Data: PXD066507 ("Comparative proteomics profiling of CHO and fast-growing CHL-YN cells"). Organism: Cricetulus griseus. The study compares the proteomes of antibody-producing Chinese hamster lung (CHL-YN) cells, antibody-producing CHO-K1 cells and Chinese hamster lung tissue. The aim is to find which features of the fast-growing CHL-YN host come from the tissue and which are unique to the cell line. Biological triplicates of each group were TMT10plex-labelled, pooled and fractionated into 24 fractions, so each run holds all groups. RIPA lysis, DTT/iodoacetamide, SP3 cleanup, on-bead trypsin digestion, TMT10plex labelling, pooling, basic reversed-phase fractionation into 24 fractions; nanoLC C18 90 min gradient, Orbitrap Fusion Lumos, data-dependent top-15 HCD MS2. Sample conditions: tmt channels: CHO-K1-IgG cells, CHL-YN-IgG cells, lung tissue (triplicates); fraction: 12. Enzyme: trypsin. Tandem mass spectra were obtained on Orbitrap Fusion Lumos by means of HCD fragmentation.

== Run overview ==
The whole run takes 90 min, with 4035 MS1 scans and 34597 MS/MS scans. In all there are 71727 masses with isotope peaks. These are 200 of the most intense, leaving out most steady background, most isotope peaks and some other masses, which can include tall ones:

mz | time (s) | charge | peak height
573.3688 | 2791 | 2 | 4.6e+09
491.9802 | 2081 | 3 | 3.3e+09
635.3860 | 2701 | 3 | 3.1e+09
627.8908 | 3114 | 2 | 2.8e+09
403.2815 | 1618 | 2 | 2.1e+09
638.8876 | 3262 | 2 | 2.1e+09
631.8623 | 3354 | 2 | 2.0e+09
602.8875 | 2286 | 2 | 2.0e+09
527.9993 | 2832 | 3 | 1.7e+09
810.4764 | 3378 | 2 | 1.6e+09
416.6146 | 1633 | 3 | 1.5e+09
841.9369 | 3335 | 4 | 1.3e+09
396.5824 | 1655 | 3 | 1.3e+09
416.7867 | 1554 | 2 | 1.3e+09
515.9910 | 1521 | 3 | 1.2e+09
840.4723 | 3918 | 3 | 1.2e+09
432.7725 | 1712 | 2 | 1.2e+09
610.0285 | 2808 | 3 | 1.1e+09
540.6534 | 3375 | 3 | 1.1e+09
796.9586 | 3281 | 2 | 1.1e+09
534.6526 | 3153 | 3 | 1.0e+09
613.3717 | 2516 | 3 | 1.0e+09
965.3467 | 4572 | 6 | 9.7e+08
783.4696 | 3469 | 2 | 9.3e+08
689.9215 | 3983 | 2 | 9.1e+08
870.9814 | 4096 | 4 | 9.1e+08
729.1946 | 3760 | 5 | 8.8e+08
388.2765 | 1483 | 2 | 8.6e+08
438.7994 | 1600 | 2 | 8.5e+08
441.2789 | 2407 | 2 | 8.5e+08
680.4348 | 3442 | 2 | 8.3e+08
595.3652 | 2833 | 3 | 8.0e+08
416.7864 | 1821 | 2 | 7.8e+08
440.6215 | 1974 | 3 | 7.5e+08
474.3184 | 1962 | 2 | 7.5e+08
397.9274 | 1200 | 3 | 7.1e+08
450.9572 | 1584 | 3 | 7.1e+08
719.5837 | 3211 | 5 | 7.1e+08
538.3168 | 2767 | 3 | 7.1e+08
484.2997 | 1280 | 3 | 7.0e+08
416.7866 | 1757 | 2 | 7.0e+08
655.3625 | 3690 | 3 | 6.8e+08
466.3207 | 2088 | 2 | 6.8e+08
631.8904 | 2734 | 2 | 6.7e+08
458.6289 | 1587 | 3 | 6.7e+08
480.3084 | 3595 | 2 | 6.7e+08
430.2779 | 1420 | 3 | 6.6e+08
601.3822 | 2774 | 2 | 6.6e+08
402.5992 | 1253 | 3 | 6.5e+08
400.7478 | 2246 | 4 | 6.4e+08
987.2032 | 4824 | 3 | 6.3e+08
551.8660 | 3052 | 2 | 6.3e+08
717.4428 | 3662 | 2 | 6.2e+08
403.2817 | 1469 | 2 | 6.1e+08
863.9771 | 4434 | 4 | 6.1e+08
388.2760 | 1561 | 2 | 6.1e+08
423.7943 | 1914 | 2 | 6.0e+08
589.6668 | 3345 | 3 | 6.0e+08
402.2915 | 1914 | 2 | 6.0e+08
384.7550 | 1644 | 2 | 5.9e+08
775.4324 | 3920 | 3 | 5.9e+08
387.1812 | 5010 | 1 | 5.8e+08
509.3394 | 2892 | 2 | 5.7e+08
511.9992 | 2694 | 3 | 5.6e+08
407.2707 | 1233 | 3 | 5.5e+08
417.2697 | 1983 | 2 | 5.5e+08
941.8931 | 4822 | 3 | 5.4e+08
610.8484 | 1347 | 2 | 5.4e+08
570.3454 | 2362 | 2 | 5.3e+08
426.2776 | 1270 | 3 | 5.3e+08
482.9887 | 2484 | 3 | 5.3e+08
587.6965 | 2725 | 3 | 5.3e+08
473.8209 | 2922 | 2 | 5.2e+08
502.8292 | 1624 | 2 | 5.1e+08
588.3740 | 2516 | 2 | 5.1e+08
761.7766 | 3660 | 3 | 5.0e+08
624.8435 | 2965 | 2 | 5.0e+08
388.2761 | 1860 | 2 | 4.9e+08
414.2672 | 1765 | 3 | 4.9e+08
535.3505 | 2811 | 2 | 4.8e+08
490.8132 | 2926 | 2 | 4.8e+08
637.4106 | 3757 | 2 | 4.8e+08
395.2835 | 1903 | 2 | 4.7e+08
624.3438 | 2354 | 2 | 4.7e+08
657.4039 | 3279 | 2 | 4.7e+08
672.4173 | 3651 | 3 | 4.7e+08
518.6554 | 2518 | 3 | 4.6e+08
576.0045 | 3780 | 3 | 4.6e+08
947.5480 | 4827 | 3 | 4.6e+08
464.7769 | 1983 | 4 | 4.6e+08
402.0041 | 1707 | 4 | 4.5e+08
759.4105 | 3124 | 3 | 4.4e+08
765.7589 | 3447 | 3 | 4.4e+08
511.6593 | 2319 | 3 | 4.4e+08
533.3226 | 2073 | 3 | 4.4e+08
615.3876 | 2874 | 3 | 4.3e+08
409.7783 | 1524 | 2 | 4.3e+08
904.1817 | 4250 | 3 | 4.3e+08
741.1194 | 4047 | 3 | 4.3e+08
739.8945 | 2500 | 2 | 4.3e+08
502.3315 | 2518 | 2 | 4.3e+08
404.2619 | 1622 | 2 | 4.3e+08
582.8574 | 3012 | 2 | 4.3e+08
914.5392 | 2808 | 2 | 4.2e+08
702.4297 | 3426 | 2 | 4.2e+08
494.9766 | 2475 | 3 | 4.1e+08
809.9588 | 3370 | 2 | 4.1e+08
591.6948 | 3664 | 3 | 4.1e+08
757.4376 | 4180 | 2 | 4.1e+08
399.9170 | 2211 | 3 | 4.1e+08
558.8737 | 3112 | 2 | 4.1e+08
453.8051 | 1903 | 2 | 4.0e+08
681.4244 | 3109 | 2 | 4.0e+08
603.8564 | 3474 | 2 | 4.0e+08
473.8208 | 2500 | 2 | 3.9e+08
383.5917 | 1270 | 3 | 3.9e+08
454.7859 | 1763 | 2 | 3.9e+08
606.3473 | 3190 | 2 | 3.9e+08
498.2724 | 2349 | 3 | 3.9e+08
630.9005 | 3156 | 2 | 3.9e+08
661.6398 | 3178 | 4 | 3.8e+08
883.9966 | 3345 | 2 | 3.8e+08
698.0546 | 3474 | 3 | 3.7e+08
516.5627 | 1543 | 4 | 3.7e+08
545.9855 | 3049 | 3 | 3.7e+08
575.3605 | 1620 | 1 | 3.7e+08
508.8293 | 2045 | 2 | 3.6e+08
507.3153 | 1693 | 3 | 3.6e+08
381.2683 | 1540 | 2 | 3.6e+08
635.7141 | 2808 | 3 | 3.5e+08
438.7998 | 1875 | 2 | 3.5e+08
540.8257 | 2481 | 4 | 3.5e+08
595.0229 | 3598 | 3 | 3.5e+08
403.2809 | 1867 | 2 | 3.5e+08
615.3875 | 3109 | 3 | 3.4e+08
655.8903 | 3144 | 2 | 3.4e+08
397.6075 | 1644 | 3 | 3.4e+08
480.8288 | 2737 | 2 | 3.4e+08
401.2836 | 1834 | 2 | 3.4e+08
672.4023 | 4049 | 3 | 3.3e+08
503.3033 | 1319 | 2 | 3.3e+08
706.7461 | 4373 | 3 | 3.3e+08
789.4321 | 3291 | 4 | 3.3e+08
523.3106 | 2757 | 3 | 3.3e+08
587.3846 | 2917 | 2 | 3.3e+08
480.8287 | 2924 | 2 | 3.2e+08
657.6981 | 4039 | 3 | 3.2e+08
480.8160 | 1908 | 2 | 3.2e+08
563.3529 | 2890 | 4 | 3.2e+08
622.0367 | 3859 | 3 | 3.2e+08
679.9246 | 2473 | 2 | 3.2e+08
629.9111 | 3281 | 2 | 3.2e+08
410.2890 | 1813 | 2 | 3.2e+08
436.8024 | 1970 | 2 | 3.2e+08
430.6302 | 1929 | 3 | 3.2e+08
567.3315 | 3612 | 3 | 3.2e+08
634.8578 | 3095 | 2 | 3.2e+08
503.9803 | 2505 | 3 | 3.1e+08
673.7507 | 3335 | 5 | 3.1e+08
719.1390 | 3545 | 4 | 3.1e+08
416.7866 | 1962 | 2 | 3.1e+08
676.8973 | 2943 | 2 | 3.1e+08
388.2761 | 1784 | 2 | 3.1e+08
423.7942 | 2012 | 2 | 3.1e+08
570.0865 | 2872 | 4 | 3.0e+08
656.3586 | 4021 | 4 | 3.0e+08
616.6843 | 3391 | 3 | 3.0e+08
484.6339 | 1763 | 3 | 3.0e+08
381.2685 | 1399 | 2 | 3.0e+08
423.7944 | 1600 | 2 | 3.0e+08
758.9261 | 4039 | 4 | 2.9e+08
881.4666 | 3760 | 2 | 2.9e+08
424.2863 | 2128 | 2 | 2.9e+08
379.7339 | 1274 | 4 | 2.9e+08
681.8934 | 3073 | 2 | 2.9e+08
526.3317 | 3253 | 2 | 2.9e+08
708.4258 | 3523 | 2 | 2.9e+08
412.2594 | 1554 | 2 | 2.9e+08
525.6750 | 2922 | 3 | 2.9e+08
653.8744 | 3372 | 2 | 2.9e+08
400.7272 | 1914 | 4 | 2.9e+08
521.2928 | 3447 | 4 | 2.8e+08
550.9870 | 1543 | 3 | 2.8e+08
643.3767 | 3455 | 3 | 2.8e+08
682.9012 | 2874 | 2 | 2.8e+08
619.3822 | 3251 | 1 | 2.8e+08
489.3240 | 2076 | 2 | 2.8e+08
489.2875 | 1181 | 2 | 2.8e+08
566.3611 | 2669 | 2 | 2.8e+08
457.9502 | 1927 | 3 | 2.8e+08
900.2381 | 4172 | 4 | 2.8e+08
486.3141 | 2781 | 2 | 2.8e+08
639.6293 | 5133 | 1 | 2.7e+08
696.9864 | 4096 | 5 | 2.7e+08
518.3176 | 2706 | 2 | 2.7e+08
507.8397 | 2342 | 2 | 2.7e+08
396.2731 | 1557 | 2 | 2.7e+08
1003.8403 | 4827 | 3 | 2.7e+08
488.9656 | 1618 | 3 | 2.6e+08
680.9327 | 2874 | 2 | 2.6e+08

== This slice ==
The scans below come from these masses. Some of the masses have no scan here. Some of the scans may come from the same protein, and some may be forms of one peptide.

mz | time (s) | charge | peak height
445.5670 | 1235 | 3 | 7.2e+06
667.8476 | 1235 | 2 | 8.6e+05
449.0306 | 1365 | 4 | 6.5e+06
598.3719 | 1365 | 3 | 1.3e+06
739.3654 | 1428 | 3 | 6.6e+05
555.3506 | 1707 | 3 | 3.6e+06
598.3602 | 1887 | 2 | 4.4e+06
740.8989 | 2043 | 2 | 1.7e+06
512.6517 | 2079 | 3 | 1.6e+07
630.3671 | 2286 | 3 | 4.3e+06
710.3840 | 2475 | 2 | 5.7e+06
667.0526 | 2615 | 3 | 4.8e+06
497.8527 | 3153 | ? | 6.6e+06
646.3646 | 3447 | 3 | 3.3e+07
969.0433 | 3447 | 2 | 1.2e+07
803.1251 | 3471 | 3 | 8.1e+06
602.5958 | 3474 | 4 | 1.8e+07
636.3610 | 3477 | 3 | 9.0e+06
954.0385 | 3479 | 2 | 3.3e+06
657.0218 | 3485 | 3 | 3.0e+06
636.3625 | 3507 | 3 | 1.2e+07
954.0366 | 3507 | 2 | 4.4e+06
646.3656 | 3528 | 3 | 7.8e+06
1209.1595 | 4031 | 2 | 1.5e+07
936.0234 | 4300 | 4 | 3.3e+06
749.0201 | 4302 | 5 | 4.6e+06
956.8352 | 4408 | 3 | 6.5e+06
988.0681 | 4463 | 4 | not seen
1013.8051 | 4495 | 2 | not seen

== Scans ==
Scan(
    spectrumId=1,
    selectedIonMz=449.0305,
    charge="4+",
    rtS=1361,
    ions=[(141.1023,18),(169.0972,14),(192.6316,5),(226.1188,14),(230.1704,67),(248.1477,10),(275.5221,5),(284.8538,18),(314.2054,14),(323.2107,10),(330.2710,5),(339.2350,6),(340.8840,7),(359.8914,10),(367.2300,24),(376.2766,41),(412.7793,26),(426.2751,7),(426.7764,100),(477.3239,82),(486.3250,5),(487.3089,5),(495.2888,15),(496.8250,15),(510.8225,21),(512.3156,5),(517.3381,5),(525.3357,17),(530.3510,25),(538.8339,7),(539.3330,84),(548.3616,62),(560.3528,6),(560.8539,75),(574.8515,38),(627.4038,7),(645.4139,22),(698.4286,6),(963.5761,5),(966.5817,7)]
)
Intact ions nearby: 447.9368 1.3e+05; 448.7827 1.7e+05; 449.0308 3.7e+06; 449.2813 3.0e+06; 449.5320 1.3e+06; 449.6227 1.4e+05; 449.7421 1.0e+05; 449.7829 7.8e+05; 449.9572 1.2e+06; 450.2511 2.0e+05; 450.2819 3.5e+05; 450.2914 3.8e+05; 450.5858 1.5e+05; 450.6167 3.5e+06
Annotation: b3^2 = 426.7764 | b6^2 = 539.3330 | y2 = 477.3239 | intact tag = 230.1704 | y3 = 548.3616 | y1 = 376.2766 | b7^2 = 574.8515 | y3-H2O = 530.3510 | b1 = 367.2300 | y4 = 645.4139 | b5^2 = 510.8225 | internal PA-CO = 141.1023 | b3^3 = 284.8538 | b2 = 495.2888 | internal PA = 169.0972 | internal PAG = 226.1188 | y4-H2O^2 = 314.2054 | y4^2 = 323.2107 | b2^2 = 248.1477 | b6^3 = 359.8914 | y4-H2O = 627.4038 | b5^3 = 340.8840 | a1 = 339.2350 | internal QK(+229.16) = 486.3250
Ranking:
#1 (+229.16)-HQK(+229.16)PAGAPATK(+229.16) [0.99]
Source protein: Signal recognition particle subunit SRP72 (Srp72, A0A061IR05)

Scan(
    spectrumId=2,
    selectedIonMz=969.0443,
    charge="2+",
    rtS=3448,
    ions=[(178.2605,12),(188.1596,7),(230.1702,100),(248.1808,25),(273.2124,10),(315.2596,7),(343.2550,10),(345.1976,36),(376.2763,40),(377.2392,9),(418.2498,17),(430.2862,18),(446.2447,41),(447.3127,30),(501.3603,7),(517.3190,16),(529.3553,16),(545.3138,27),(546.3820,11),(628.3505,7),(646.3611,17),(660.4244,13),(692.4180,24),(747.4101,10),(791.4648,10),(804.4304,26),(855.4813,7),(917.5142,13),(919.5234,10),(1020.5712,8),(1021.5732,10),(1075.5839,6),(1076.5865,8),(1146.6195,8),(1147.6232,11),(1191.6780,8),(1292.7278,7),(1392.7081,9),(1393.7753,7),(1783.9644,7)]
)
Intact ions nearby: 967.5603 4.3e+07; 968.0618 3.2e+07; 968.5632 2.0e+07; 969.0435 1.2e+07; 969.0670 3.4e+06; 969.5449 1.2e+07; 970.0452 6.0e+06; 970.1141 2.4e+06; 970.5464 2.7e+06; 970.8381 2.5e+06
Annotation: intact tag = 230.1702 | b2 = 446.2447 | y1 = 376.2763 | b1 = 345.1976 | y2 = 447.3127 | b3 = 545.3138 | b6 = 804.4304 | y2-NH3 = 430.2862 | a2 = 418.2498 | b4 = 646.3611 | y3-NH3 = 529.3553 | a3 = 517.3190 | b7 = 917.5142 | y4 = 660.4244 | b10 M+1 = 1147.6232 | y3 = 546.3820 | y7 = 919.5234 | b5 = 747.4101 | y5 = 791.4648 | y8 M+1 = 1021.5732 | y8 = 1020.5712 | b9 M+1 = 1076.5865 | b10 = 1146.6195 | b4-H2O = 628.3505 | b9 = 1075.5839
Ranking:
#1 (+229.16)-DTVTTGLTGAMNVAK(+229.16) [0.99]
Source protein: Perilipin-4 (Plin4, A0A3L7HKZ8)

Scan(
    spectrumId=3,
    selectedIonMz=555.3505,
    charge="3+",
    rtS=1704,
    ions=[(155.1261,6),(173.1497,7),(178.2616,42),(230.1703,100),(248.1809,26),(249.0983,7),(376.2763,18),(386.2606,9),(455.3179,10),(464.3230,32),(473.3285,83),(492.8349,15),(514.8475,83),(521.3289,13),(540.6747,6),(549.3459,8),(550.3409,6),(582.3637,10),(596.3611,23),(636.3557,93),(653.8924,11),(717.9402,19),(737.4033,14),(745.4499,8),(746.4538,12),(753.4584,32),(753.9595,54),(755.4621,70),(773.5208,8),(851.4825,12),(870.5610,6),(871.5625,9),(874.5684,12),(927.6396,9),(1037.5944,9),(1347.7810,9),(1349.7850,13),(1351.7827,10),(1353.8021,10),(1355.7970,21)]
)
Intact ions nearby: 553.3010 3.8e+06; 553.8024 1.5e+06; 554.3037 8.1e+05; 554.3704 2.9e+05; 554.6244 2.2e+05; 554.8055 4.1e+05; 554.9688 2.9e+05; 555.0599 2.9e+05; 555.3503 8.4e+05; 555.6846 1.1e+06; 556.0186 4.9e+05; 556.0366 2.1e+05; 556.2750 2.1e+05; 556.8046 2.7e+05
Annotation: intact tag = 230.1703 | b3 = 636.3557 | y2 = 473.3285 | y5^2 = 514.8475 | y4^2 = 464.3230 | b6^2 = 596.3611 | y1 = 376.2763 | b4 = 737.4033 | b2 = 521.3289 | y7^2 = 653.8924 | y2-H2O = 455.3179 | y4 = 927.6396 | prec-H2O^3 = 549.3459
Ranking:
#1 K(+229.16)YDTPK(+229.16)PK(+229.16) [0.80]
#2 (+229.16)-KYDTPK(+229.16)PK(+229.16) [0.10]
The fragments leave the site open.
Source protein: Translocon-associated protein subunit beta (Ssr2, G3HGA2)

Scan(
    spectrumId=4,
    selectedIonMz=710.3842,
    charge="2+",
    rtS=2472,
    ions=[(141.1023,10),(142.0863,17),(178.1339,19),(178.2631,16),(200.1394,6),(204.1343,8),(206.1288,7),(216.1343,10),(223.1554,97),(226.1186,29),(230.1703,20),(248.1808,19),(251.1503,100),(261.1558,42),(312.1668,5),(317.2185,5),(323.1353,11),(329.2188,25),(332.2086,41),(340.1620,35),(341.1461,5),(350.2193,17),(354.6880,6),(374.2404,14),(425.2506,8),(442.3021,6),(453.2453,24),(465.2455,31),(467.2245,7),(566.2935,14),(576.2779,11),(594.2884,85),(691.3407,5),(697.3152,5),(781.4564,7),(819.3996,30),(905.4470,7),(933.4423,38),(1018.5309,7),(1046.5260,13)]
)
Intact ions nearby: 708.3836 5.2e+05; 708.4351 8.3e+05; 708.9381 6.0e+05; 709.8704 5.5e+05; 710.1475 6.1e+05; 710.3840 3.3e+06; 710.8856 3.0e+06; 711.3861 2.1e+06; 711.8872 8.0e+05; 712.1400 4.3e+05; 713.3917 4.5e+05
Annotation: none made
Ranking: none found

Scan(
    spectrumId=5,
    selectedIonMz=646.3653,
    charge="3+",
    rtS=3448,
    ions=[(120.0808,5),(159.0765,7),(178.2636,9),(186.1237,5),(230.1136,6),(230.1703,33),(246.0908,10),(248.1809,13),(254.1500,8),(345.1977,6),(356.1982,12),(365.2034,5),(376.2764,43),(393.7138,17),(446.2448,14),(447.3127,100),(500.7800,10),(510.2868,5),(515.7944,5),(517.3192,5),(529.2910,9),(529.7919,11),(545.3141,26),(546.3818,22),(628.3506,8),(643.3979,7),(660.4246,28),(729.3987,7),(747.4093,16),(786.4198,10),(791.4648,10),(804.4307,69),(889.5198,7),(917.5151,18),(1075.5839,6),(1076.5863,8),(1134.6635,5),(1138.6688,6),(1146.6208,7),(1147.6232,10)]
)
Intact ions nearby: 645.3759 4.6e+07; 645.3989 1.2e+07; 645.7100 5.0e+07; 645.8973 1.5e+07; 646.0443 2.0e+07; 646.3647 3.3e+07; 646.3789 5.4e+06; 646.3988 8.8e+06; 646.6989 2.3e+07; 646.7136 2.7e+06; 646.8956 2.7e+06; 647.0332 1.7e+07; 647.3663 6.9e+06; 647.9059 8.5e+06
Same neutral mass as scan 2, in a different charge state and at about the same time. Recurring here: scan 2's b7, b9, b10, y1, y2, y3, y4 and y5.
Annotation: y2 = 447.3127 | b6 = 804.4307 | y1 = 376.2764 | intact tag = 230.1703 | y4 = 660.4246 | b3 = 545.3141 | y3 = 546.3818 | b7 = 917.5151 | b5 = 747.4093 | b2 = 446.2448 | y5 = 791.4648 | b6-H2O = 786.4198 | internal MN = 246.0908 | b9 M+1 = 1076.5863 | b4-H2O = 628.3506 | a7 = 889.5198 | b10 = 1146.6208 | y4-NH3 = 643.3979 | internal TG = 159.0765 | b5-H2O = 729.3987 | b9 = 1075.5839 | b1 = 345.1977 | internal TGA = 230.1136 | a3 = 517.3192
Ranking:
#1 (+229.16)-DTVTTGLTGAMNVAK(+229.16) [0.99]
Source protein: Perilipin-4 (Plin4, A0A3L7HKZ8)

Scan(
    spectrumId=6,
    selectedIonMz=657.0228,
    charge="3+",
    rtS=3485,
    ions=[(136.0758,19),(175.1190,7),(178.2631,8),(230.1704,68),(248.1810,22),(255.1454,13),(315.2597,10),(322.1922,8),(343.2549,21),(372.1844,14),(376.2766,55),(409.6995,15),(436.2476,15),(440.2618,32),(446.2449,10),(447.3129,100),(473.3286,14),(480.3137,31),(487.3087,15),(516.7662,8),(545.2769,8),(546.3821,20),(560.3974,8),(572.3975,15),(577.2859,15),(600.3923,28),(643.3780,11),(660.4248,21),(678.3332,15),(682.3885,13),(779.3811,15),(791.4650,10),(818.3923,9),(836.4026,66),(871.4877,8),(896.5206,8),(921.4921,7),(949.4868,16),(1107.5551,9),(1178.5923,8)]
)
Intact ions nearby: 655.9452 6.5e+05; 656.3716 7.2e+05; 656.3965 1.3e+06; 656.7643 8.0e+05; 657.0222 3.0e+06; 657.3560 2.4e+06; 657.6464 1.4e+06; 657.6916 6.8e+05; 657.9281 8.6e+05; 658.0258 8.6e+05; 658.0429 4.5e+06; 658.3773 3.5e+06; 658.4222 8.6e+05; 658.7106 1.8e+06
Annotation: y2 = 447.3129 | intact tag = 230.1704 | b6 = 836.4026 | y1 = 376.2766 | y4 = 660.4248 | y3 = 546.3821 | b7 = 949.4868 | b4 = 678.3332 | b3 = 577.2859 | b5 = 779.3811 | y5 = 791.4650 | b2 = 446.2449 | b6-H2O = 818.3923 | b9 = 1107.5551 | b10 = 1178.5923 | a7 = 921.4921
Ranking:
#1 (+229.16)-DTMTTGLTGAMNVAK(+229.16) [0.99]
Source protein: Perilipin-4 (Plin4, A0A3L7HKZ8)

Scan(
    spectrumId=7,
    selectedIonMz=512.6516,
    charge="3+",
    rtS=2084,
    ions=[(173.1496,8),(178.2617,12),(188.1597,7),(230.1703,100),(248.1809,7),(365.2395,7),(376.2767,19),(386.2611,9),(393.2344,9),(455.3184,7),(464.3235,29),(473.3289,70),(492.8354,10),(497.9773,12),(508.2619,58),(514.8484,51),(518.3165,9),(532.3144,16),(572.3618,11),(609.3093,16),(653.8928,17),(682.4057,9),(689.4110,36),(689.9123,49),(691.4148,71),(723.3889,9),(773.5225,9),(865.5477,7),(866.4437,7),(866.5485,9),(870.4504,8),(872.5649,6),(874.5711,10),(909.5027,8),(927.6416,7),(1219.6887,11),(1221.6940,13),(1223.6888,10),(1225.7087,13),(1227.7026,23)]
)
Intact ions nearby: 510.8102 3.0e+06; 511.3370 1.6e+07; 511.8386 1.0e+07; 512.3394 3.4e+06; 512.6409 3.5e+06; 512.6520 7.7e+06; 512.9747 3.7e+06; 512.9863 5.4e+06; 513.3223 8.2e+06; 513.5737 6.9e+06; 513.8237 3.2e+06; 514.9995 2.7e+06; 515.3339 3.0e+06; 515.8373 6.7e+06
Annotation: intact tag = 230.1703 | y2 = 473.3289 | b2 = 508.2619 | y5^2 = 514.8484 | y4^2 = 464.3235 | y1 = 376.2767 | b3 = 609.3093 | b5^2 = 532.3144 | y6^2 = 572.3618 | b1 = 393.2344 | a1 = 365.2395 | y2-H2O = 455.3184 | y4 = 927.6416
Ranking:
#1 (+229.16)-YDTPK(+229.16)PK(+229.16) [0.99]
Source protein: Translocon-associated protein subunit beta (Ssr2, G3HGA2)

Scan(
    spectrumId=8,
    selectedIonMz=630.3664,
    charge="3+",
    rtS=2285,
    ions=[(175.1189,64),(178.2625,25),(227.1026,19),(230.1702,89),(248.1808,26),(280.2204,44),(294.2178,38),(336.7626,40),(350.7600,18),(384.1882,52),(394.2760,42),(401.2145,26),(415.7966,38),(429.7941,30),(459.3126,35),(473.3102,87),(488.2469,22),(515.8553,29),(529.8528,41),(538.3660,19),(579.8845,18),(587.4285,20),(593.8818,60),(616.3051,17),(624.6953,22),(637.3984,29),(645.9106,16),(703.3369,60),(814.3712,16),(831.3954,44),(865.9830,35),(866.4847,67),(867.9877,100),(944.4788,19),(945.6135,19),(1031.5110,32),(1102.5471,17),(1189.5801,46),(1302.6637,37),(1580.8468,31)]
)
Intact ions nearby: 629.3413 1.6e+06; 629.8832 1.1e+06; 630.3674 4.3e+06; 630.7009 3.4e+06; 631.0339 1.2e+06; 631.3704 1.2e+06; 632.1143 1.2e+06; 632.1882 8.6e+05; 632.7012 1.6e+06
Annotation: intact tag = 230.1702 | b5^2 = 473.3102 | y1 = 175.1189 | y6 = 703.3369 | b7^2 = 593.8818 | y3-NH3 = 384.1882 | y11 = 1189.5801 | y7 = 831.3954 | b3^2 = 394.2760 | b6^2 = 529.8528 | b1^2 = 294.2178 | y12 = 1302.6637 | y9 = 1031.5110 | b4^2 = 429.7941 | b8^2 = 637.3984 | y3 = 401.2145 | prec-NH3^3 = 624.6953 | y4 = 488.2469 | b1 = 587.4285 | b5 = 945.6135 | y8 = 944.4788 | internal PE = 227.1026 | b2^2 = 350.7600 | y5 = 616.3051 | y10 = 1102.5471 | y7-NH3 = 814.3712
Ranking:
#1 (+229.16)-K(+229.16)ISASLQSQSPER [0.99]
Source protein: Signal recognition particle subunit SRP72 (Srp72, A0A061IR05)

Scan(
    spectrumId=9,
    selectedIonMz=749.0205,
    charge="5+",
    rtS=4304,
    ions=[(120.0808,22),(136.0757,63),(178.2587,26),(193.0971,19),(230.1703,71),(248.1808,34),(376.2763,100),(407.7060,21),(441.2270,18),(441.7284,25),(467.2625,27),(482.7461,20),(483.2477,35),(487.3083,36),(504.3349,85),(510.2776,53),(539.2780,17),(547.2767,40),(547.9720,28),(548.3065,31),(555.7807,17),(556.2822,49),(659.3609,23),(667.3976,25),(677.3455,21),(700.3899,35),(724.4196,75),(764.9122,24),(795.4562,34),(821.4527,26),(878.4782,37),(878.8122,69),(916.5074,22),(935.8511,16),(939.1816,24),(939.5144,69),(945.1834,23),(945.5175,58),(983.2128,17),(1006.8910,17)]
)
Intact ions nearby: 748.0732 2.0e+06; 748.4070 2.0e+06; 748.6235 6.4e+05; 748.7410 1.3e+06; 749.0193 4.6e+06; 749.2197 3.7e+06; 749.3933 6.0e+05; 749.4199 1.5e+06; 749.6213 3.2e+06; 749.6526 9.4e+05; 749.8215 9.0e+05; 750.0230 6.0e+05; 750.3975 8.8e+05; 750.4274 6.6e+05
Annotation: y1 = 376.2763 | y2 = 504.3349 | y4 = 724.4196 | intact tag = 230.1703 | b18^3 M+1 = 878.8122 | imm(Y) = 136.0757 | b20^3 M+1 = 945.5175 | b10^3 = 510.2776 | b18^3 = 878.4782 | y2-NH3 = 487.3083 | b9^2 = 700.3899 | y5 = 795.4562 | b11^3 M+1 = 548.3065 | b11^3 = 547.9720 | b9^3 = 467.2625 | b11^2 = 821.4527 | y3 = 667.3976 | b10^2 = 764.9122 | b20^3 = 945.1834 | imm(F) = 120.0808 | b6^2 = 407.7060 | b5 = 677.3455
Ranking:
#1 (+229.16)-EFGGGHIK(+229.16)DELFGTVK(+229.16)DDLSLAGYQK(+229.16) [0.90]
Source protein: a variant or close relative of Twinfilin-1 (Twf1, A0A3L7IAN7)

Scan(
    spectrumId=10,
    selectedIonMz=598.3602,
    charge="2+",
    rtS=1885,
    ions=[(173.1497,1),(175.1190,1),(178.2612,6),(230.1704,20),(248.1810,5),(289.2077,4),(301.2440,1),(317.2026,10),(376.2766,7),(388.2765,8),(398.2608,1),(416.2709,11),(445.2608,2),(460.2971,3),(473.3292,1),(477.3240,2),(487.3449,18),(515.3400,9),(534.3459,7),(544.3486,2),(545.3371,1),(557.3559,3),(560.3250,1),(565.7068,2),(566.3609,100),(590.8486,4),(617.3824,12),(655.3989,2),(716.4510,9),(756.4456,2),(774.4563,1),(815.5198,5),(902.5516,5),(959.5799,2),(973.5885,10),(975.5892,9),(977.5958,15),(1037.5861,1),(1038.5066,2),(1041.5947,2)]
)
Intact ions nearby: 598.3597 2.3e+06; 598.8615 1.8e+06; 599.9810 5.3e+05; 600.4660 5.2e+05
Annotation: prec-CH4SO^2 = 566.3609 | intact tag = 230.1704 | a3 = 487.3449 | y4-CH4SO = 617.3824 | b2 = 416.2709 | b1 = 317.2026 | b3 = 515.3400 | y5-CH4SO = 716.4510 | a2 = 388.2765 | y1 = 376.2766 | y3 = 534.3459 | y6-CH4SO = 815.5198 | a1 = 289.2077 | y2-NH3 = 460.2971 | y2 = 477.3240 | b6-CH4SO = 756.4456 | b5-CH4SO = 655.3989 | b2-H2O = 398.2608
Ranking:
#1 (+229.16)-SVVM(+15.99)GTK(+229.16) [0.99]
Source protein: Perilipin-4 (Plin4, A0A3L7HKZ8)

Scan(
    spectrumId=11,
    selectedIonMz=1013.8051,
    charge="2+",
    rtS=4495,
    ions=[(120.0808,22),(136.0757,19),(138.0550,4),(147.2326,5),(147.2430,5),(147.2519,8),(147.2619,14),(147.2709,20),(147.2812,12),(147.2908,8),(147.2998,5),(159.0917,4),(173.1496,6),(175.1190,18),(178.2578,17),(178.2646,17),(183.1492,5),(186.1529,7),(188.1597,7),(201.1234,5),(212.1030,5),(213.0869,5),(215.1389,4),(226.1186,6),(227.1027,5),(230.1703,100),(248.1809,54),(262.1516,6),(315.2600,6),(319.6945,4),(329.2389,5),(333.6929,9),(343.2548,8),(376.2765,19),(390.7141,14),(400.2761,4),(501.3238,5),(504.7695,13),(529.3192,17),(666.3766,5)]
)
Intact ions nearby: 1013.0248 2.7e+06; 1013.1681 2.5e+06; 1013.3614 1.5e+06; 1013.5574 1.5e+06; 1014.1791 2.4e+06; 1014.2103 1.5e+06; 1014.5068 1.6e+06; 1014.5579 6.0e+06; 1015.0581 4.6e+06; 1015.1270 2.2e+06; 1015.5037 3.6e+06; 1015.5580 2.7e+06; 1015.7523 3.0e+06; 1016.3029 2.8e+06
Annotation: none made
Ranking: no confident match

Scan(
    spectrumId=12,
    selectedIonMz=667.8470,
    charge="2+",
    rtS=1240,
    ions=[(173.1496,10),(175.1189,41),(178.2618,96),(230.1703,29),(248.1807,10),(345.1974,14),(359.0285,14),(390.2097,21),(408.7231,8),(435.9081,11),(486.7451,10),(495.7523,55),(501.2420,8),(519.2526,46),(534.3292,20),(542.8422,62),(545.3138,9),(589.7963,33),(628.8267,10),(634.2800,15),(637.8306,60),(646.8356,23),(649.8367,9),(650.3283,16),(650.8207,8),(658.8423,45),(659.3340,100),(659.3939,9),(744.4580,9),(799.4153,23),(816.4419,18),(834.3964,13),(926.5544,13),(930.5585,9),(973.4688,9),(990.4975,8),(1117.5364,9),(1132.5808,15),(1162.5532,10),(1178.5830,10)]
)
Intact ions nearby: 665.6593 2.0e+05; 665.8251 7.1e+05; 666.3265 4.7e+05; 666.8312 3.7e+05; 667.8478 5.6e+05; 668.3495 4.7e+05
Annotation: prec-NH3^2 = 659.3340 | y8^2 = 495.7523 | y4 = 519.2526 | prec-H2O^2 = 658.8423 | y1 = 175.1189 | intact tag = 230.1703 | b5-NH3 = 799.4153 | y3 = 390.2097 | b5 = 816.4419 | y5 = 634.2800 | b1 = 345.1974 | y8-H2O^2 = 486.7451 | b3 = 545.3138 | y8-NH3 = 973.4688 | b5^2 = 408.7231 | y4-H2O = 501.2420 | y8 = 990.4975
Ranking:
#1 (+229.16)-DSLRDESQR [0.99]
Source protein: Coiled-coil domain-containing protein 43 (I79_011599, G3HLK9)

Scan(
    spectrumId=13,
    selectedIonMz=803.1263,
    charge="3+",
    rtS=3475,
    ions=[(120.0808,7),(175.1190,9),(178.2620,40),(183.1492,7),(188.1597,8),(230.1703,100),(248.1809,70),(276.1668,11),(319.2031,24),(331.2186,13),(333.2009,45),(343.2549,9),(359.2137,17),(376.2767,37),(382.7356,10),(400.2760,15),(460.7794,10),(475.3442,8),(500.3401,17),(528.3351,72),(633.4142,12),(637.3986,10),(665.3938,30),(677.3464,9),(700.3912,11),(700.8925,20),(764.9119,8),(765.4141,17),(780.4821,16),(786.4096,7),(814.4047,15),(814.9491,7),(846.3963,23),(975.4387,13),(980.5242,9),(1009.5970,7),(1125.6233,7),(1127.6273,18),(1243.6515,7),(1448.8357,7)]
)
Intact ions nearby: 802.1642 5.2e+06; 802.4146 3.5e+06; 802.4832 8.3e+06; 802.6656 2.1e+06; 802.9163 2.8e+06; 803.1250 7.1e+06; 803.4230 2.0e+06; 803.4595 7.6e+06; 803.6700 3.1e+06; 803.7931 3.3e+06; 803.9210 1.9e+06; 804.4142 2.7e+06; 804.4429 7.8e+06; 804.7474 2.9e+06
Annotation: intact tag = 230.1703 | y1 = 376.2767 | b1 = 359.2137 | y5 = 780.4821 | b6 = 814.4047 | a1 = 331.2186 | y4 = 633.4142 | b9^2 = 700.3912 | b5 = 677.3464 | b10^2 = 764.9119 | y2 = 475.3442 | imm(F) = 120.0808 | a6 = 786.4096
Ranking:
#1 (+229.16)-EFGGGHIK(+229.16)DEVFGTVK(+229.16) [0.99]
Source protein: Twinfilin-1 (Twf1, A0A3L7IAN7)

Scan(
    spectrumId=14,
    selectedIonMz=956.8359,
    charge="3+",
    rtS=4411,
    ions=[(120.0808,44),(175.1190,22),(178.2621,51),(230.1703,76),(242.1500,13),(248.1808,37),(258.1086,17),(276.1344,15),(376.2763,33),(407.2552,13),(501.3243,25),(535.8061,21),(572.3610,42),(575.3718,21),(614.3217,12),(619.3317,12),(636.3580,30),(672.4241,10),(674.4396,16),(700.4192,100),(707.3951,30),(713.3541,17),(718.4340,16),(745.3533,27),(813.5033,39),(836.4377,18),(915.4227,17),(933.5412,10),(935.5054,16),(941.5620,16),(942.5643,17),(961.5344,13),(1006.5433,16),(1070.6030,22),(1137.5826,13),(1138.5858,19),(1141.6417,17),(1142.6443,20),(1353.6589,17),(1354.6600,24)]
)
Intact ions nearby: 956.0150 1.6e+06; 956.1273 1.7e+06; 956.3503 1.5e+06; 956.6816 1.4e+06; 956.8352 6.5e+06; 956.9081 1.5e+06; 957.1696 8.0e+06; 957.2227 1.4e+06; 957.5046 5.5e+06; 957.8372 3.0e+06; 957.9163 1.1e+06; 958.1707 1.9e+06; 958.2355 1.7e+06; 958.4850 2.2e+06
Annotation: b5 = 700.4192 | intact tag = 230.1703 | imm(F) = 120.0808 | b4 = 572.3610 | b6 = 813.5033 | y7 = 707.3951 | y6 = 636.3580 | b3 = 501.3243 | y13 M+1 = 1354.6600 | b8 = 1070.6030 | y1 = 175.1190 | b9 M+1 = 1142.6443 | y8 = 836.4377 | internal QE = 258.1086 | b7 M+1 = 942.5643 | b9 = 1141.6417 | y13 = 1353.6589 | y9 = 935.5054 | y10 = 1006.5433 | b7 = 941.5620 | internal FQ = 276.1344 | internal QL = 242.1500 | y11 = 1137.5826 | y6-NH3 = 619.3317 | a5 = 672.4241
Ranking:
#1 (+229.16)-ASLAQLQEAFQVTDMAVEAPGGHLR [0.99]
Source protein: Perilipin-4 (Plin4, A0A3L7HKZ8)

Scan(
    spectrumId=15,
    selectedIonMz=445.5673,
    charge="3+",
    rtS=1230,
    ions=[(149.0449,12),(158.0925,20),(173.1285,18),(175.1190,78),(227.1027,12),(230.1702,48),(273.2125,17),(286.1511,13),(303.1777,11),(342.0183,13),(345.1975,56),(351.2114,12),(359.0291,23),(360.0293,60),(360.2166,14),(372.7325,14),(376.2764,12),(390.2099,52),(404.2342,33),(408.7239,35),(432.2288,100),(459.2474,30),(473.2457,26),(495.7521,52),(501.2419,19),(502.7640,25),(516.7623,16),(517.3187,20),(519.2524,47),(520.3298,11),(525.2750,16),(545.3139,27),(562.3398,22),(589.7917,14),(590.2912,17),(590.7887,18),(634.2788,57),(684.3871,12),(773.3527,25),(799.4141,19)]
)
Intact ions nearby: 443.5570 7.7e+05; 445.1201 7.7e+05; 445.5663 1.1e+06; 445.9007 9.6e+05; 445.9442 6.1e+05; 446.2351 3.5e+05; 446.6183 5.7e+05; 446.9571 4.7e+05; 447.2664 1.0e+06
The same neutral mass as scan 12, in a different charge state and at about the same time. Recurring here: that scan's b1, b3, b5^2, y1, y3, y4, y5 and y8^2.
Annotation: b2 = 432.2288 | y1 = 175.1190 | y5 = 634.2788 | b1 = 345.1975 | y8^2 = 495.7521 | y3 = 390.2099 | intact tag = 230.1702 | y4 = 519.2524 | b5^2 = 408.7239 | a2 = 404.2342 | b3 = 545.3139 | b6^2 = 473.2457 | y6-NH3 = 773.3527 | y1-NH3 = 158.0925 | a3 = 517.3187 | b5-NH3 = 799.4141 | y4-H2O = 501.2419 | b7^2 = 516.7623 | y2-NH3 = 286.1511 | b4-NH3 = 684.3871 | b4^2 = 351.2114 | y2 = 303.1777
Ranking:
#1 (+229.16)-DSLRDESQR [0.99]
Source protein: Coiled-coil domain-containing protein 43 (I79_011599, G3HLK9)

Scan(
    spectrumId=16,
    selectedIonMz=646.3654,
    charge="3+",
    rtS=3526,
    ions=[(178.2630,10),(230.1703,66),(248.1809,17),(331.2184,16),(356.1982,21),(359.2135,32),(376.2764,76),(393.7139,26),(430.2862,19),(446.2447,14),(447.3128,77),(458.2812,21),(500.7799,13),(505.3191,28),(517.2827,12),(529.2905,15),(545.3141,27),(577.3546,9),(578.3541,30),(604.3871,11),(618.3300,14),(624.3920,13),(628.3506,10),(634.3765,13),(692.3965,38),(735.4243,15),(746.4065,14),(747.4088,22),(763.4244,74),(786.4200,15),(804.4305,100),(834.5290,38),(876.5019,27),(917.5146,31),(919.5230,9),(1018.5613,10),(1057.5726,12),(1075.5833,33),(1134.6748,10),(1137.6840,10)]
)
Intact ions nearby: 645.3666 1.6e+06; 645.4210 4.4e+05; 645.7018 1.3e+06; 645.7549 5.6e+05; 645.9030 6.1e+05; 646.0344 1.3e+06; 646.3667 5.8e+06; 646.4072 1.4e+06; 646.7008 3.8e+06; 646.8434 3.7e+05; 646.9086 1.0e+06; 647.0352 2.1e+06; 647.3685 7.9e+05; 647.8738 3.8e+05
Annotation: b6 = 804.4305 | y2 = 447.3128 | y1 = 376.2764 | intact tag = 230.1703 | y4 = 692.3965 | b9 = 1075.5833 | b7 = 917.5146 | y3 = 578.3541 | b3 = 545.3141 | b5 = 747.4088 | y2-NH3 = 430.2862 | b6-H2O = 786.4200 | y5-NH3 = 746.4065 | b2 = 446.2447 | b9-H2O = 1057.5726 | b8 = 1018.5613 | b4-H2O = 628.3506 | y7 = 919.5230
Ranking:
#1 (+229.16)-DTVTTGLTGVANMAK(+229.16) [0.99]
Source protein: Perilipin-4 (Plin4, A0A3L7HKZ8)
Probably mixed in: (+229.16)-TVFGELPSGGGTVEK(+229.16)/3 at m/z 646.03, with y2 = 505.3191 | b3 = 577.3546 | y3 = 604.3871 | b4 = 634.3765 | b5 = 763.4244 | b6 = 876.5019

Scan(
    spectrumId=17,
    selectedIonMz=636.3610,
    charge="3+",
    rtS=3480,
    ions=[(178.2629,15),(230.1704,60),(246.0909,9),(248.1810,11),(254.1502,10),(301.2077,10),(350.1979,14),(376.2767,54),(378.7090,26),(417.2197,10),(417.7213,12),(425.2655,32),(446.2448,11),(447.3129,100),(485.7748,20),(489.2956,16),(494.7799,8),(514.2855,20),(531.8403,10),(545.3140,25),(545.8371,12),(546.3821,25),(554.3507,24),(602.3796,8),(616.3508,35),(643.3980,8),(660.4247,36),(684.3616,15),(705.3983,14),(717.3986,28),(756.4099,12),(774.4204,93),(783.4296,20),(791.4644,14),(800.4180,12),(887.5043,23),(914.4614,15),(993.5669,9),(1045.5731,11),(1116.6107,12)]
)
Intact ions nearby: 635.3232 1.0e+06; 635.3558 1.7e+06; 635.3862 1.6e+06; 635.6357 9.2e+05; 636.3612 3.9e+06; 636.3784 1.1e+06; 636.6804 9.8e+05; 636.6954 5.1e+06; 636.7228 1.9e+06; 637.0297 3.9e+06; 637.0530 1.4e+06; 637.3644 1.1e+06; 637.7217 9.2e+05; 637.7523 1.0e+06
Annotation: y2 = 447.3129 | b6 = 774.4204 | intact tag = 230.1704 | y1 = 376.2767 | y4 = 660.4247 | b4 = 616.3508 | b5 = 717.3986 | b3 = 545.3140 | y3 = 546.3821 | b7 = 887.5043 | y5 = 791.4644 | b6-H2O = 756.4099 | b10 = 1116.6107 | b9 = 1045.5731 | b2 = 446.2448 | internal MN = 246.0909 | y4-NH3 = 643.3980
Ranking:
#1 (+229.16)-DTVATGLTGAMNVAK(+229.16) [0.99]
Source protein: Perilipin-4 (Plin4, A0A3L7HKZ8)

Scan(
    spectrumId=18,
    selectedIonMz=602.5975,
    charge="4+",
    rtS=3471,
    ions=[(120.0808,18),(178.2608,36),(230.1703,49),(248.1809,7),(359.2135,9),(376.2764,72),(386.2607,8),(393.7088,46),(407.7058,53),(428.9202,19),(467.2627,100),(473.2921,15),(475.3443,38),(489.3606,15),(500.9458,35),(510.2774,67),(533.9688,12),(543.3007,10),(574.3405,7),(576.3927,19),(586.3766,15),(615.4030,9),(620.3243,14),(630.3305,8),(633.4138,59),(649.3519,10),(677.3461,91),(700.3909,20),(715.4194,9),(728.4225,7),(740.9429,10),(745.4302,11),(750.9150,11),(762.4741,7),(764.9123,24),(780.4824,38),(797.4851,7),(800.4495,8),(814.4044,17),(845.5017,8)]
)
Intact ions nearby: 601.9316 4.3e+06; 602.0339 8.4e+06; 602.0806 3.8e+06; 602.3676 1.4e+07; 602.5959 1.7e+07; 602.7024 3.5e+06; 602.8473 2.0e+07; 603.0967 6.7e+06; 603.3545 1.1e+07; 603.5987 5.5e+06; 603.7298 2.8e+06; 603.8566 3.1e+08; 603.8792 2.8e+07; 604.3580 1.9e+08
The same neutral mass as scan 13, at another charge and at about the same time. Recurring here: scan 13's b5, b6, b9^2, b10^2, y1, y2, y4 and y5.
Annotation: b9^3 = 467.2627 | b5 = 677.3461 | y1 = 376.2764 | b10^3 = 510.2774 | y4 = 633.4138 | b6^2 = 407.7058 | intact tag = 230.1703 | y5 = 780.4824 | y2 = 475.3443 | b10^2 = 764.9123 | b9^2 = 700.3909 | y3 = 576.3927 | b8^3 = 428.9202 | imm(F) = 120.0808 | b6 = 814.4044 | internal IK(+229.16)D = 586.3766 | internal K(+229.16)D = 473.2921 | b4 = 620.3243 | y9^2 = 740.9429 | a5 = 649.3519 | b11^3 = 543.3007 | b1 = 359.2135 | internal IK(+229.16)DE = 715.4194 | y4-H2O = 615.4030 | y10^2 = 797.4851 | y5-H2O = 762.4741
Ranking:
#1 (+229.16)-EFGGGHIK(+229.16)DEVFGTVK(+229.16) [0.99]
Source protein: Twinfilin-1 (Twf1, A0A3L7IAN7)

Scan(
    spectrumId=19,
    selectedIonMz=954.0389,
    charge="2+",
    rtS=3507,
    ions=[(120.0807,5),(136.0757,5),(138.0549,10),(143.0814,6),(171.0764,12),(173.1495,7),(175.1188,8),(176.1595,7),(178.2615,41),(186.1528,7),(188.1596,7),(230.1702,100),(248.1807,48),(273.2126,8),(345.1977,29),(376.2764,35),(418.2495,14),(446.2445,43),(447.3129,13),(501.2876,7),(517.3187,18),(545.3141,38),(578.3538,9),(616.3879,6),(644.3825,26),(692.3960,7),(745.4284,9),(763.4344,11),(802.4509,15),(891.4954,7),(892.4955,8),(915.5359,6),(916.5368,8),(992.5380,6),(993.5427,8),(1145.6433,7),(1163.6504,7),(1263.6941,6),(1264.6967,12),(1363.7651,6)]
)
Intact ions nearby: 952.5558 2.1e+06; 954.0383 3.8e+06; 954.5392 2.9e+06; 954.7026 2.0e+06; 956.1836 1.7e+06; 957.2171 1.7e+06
Annotation: intact tag = 230.1702 | b2 = 446.2445 | b3 = 545.3141 | y1 = 376.2764 | b1 = 345.1977 | b4 = 644.3825 | a3 = 517.3187 | b6 = 802.4509 | a2 = 418.2495 | y2 = 447.3129 | y5 = 763.4344 | y3 = 578.3538 | b5 = 745.4284 | y4 = 692.3960 | y7 = 891.4954 | a4 = 616.3879 | b7 = 915.5359 | internal AA = 143.0814 | y11 = 1263.6941 | y8 = 992.5380
Ranking:
#1 (+229.16)-DTVVTGLTGAANMAK(+229.16) [0.99]
Source protein: Perilipin-4 (Plin4, A0A3L7HKZ8)

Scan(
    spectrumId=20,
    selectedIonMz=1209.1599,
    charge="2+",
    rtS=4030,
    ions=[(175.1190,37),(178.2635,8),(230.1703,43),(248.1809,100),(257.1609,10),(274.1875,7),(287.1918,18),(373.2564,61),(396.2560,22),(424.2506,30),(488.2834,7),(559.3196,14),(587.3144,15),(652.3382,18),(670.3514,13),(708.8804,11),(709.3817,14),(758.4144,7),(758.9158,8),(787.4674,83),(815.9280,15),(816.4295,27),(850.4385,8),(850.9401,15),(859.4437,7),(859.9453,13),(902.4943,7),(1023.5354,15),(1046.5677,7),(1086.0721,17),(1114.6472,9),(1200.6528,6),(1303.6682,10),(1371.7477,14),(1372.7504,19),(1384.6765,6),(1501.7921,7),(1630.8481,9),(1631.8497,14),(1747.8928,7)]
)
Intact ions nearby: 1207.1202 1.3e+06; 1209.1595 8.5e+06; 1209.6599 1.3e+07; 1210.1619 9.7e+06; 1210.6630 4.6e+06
Annotation: none made
Ranking: unassigned

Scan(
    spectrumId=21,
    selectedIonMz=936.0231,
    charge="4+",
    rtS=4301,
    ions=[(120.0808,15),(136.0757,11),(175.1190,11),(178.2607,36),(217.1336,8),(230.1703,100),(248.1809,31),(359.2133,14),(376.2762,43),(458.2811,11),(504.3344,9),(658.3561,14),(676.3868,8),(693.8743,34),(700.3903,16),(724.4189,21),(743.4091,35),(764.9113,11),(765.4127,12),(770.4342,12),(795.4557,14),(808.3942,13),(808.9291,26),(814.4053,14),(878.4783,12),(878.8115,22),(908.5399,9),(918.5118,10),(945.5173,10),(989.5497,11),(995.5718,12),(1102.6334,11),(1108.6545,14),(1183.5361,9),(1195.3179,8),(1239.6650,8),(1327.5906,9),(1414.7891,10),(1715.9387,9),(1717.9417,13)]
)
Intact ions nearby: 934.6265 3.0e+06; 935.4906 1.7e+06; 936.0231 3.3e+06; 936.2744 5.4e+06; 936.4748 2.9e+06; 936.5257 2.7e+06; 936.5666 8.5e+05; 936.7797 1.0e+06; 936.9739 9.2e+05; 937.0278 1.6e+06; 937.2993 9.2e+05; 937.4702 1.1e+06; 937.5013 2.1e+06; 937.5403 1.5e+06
The same neutral mass as scan 9, in a different charge state and at about the same time. Recurring here: that scan's b9^2, b10^2, b18^3, y1, y2, y4 and y5.
Annotation: intact tag = 230.1703 | y1 = 376.2762 | b18^3 M+1 = 878.8115 | y4 = 724.4189 | b9^2 = 700.3903 | imm(F) = 120.0808 | y8 = 1108.6545 | b1 = 359.2133 | y5 = 795.4557 | b6 = 814.4053 | y7 = 995.5718 | b10^2 M+1 = 765.4127 | b18^3 = 878.4783 | imm(Y) = 136.0757 | b10^2 = 764.9113 | y2 = 504.3344 | y6 = 908.5399
Ranking:
#1 (+229.16)-EFGGGHIK(+229.16)DELFGTVK(+229.16)DDLSLAGYQK(+229.16) [0.90]
Source protein: a variant or close relative of Twinfilin-1 (Twf1, A0A3L7IAN7)

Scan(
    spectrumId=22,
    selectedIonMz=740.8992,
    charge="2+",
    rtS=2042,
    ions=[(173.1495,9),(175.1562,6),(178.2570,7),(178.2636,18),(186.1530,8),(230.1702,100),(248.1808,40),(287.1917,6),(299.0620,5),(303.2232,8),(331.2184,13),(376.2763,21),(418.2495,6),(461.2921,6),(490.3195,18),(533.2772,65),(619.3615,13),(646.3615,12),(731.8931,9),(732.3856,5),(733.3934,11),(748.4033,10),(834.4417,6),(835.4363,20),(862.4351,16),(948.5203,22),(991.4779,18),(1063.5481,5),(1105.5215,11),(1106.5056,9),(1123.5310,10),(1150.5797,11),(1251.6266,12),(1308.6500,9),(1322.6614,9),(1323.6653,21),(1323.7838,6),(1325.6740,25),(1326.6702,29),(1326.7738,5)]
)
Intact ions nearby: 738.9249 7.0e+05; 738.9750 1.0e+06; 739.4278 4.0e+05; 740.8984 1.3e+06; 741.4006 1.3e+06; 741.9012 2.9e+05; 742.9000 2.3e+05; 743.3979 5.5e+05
Annotation: intact tag = 230.1702 | b3 = 533.2772 | y6 = 948.5203 | y1 = 376.2763 | y5 = 835.4363 | y2 = 490.3195 | b7 = 991.4779 | b6 = 862.4351 | y3 = 619.3615 | b1 = 331.2184 | b4 = 646.3615 | b5 = 733.3934 | y8 = 1150.5797 | b8 = 1105.5215 | y4 = 748.4033 | prec-H2O^2 = 731.8931 | a1 = 303.2232 | a6 = 834.4417 | b2 = 418.2495 | y7 = 1063.5481 | prec-NH3^2 = 732.3856
Ranking:
#1 (+229.16)-TSDLSEENK(+229.16) [0.99]
Source protein: RalBP1 associated Eps domain containing protein (Reps1, A0A8C2MZM2)

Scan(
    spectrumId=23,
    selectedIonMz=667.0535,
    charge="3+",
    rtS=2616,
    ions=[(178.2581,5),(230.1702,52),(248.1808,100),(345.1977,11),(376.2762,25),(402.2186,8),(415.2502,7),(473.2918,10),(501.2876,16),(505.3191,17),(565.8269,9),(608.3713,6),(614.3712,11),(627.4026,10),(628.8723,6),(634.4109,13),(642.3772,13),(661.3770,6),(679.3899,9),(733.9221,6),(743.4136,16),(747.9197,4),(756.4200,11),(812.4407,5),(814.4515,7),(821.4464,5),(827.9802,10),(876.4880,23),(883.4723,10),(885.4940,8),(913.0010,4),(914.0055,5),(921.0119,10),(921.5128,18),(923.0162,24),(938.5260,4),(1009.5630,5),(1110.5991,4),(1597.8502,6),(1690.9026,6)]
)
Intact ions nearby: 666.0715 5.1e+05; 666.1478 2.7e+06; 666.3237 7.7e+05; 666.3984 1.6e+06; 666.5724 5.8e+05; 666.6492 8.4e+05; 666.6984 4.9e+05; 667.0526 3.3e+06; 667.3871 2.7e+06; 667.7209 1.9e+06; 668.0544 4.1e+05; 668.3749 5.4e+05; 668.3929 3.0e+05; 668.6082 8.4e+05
Annotation: intact tag = 230.1702 | y1 = 376.2762 | b4 = 642.3772 | y11^2 = 679.3899 | prec-NH3^3 = 661.3770 | y10^2 = 628.8723 | b14^2 = 812.4407
Ranking:
#1 (+229.16)-GAQRTPGEGSPRSIK(+229.16) [0.55]
#2 none of these [0.45]
Source protein: Uncharacterized protein C13orf42 homolog (CUNH13orf42, A0A9J7J980), if the peptide is right

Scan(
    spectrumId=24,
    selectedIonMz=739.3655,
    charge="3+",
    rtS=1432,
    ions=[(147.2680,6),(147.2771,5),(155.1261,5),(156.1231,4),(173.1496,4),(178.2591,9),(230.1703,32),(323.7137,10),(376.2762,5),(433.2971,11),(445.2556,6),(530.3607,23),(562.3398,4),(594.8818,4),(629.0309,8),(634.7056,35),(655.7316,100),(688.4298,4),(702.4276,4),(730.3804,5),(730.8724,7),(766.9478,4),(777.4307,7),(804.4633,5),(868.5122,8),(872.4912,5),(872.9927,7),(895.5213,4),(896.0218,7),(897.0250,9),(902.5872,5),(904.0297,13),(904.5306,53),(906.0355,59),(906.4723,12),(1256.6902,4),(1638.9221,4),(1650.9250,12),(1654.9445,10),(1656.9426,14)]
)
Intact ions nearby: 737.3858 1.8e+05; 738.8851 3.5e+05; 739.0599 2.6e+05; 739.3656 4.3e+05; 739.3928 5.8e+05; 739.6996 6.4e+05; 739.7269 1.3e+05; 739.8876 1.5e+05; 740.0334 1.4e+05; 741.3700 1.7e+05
Annotation: none made
Ranking: no confident match

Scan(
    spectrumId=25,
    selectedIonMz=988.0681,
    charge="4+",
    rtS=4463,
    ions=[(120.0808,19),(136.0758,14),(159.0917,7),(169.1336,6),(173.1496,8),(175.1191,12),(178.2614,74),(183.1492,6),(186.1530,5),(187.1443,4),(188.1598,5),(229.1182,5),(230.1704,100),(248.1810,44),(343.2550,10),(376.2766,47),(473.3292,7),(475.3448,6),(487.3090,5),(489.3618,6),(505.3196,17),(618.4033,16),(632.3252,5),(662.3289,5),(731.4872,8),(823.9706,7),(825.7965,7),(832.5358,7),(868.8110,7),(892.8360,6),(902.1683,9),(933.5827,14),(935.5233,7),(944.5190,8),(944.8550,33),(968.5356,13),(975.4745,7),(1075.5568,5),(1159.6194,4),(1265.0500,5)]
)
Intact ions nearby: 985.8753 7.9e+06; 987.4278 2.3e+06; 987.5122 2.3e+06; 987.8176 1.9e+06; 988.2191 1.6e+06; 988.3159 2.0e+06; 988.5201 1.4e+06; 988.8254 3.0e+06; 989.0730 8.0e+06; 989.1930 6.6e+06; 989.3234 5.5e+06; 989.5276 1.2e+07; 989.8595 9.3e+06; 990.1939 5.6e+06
Annotation: intact tag = 230.1704 | y1 = 376.2766 | b18^3 M+1 = 944.8550 | y2 = 505.3196 | y3 = 618.4033 | y6 = 933.5827 | b18^3 = 944.5190 | y4 = 731.4872 | b6 = 975.4745 | y5 = 832.5358 | b16^3 = 868.8110 | b15^3 = 825.7965 | imm(W) = 159.0917 | y2-H2O = 487.3090 | b3 = 632.3252
Ranking:
#1 (+229.16)-WSETQNVTIK(+229.16)VEK(+229.16)EDEVQAITTLIEK(+229.16) via the M+1 peak [0.90]
Source protein: Coiled-coil domain-containing protein 43 (I79_011599, G3HLK9)

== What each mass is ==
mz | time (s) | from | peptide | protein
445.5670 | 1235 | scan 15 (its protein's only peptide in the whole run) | (+229.16)-DSLRDESQR | Coiled-coil domain-containing protein 43 (G3HLK9) (rests on one peptide)
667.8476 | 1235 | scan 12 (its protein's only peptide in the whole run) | (+229.16)-DSLRDESQR | Coiled-coil domain-containing protein 43 (G3HLK9) (rests on one peptide)
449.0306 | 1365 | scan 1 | (+229.16)-HQK(+229.16)PAGAPATK(+229.16) | Srp72
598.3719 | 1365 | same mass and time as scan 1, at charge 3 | (+229.16)-HQK(+229.16)PAGAPATK(+229.16) | Srp72
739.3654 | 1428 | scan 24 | unknown | -
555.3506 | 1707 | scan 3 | K(+229.16)YDTPK(+229.16)PK(+229.16) (site uncertain) | Ssr2
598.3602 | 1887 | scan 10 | (+229.16)-SVVM(+15.99)GTK(+229.16) | Plin4
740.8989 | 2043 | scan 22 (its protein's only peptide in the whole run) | (+229.16)-TSDLSEENK(+229.16) | Reps1 (rests on one peptide)
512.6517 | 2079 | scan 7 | (+229.16)-YDTPK(+229.16)PK(+229.16) | Ssr2
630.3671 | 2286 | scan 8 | (+229.16)-K(+229.16)ISASLQSQSPER | Srp72
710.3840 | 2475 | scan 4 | unknown | -
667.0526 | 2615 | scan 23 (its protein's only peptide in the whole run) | (+229.16)-GAQRTPGEGSPRSIK(+229.16) (uncertain) | CUNH13orf42, if the peptide is right (rests on one peptide)
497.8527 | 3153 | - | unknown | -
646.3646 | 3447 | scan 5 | (+229.16)-DTVTTGLTGAMNVAK(+229.16) | Plin4
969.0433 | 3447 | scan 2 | (+229.16)-DTVTTGLTGAMNVAK(+229.16) | Plin4
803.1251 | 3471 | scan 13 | (+229.16)-EFGGGHIK(+229.16)DEVFGTVK(+229.16) | Twf1
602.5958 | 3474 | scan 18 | (+229.16)-EFGGGHIK(+229.16)DEVFGTVK(+229.16) | Twf1
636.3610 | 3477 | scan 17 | (+229.16)-DTVATGLTGAMNVAK(+229.16) | Plin4
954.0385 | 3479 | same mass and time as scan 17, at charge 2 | (+229.16)-DTVATGLTGAMNVAK(+229.16) | Plin4
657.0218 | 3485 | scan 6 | (+229.16)-DTMTTGLTGAMNVAK(+229.16) | Plin4
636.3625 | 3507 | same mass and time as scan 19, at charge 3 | (+229.16)-DTVVTGLTGAANMAK(+229.16) | Plin4
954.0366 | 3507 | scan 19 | (+229.16)-DTVVTGLTGAANMAK(+229.16) | Plin4
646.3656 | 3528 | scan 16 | (+229.16)-DTVTTGLTGVANMAK(+229.16) | Plin4
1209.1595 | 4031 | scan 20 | unknown | -
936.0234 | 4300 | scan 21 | (+229.16)-EFGGGHIK(+229.16)DELFGTVK(+229.16)DDLSLAGYQK(+229.16) | a variant or close relative of Twf1
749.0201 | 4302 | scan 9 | (+229.16)-EFGGGHIK(+229.16)DELFGTVK(+229.16)DDLSLAGYQK(+229.16) | a variant or close relative of Twf1
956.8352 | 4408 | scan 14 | (+229.16)-ASLAQLQEAFQVTDMAVEAPGGHLR | Plin4
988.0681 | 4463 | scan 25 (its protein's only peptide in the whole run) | (+229.16)-WSETQNVTIK(+229.16)VEK(+229.16)EDEVQAITTLIEK(+229.16) via the M+1 peak | Coiled-coil domain-containing protein 43 (G3HLK9) (rests on one peptide)
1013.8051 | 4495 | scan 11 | unknown | -

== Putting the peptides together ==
- Scans 1 and 8: 2 peptides of Signal recognition particle subunit SRP72 (Srp72, A0A061IR05). These scans cover residues 325-337 and 646-656 of its 671 residues.
- Scans 2, 5, 6, 10, 14, 16, 17 and 19: 7 peptides of Perilipin-4 (Plin4, A0A3L7HKZ8). These scans cover residues 159-180, 265-279, 331-345, 628-642, 661-675 and 1269-1293 of its 1416 residues.
- Scans 3 and 7: 2 peptides of Translocon-associated protein subunit beta (Ssr2, G3HGA2). These scans cover residues 174-181 of its 183 residues.
- Scans 9, 13, 18 and 21: 2 peptides of Twinfilin-1 (Twf1, A0A3L7IAN7) or of its close relatives.
- Scans 12, 15 and 25: 2 peptides of Coiled-coil domain-containing protein 43 (I79_011599, G3HLK9). These scans cover residues 133-158 and 286-294 of its 328 residues.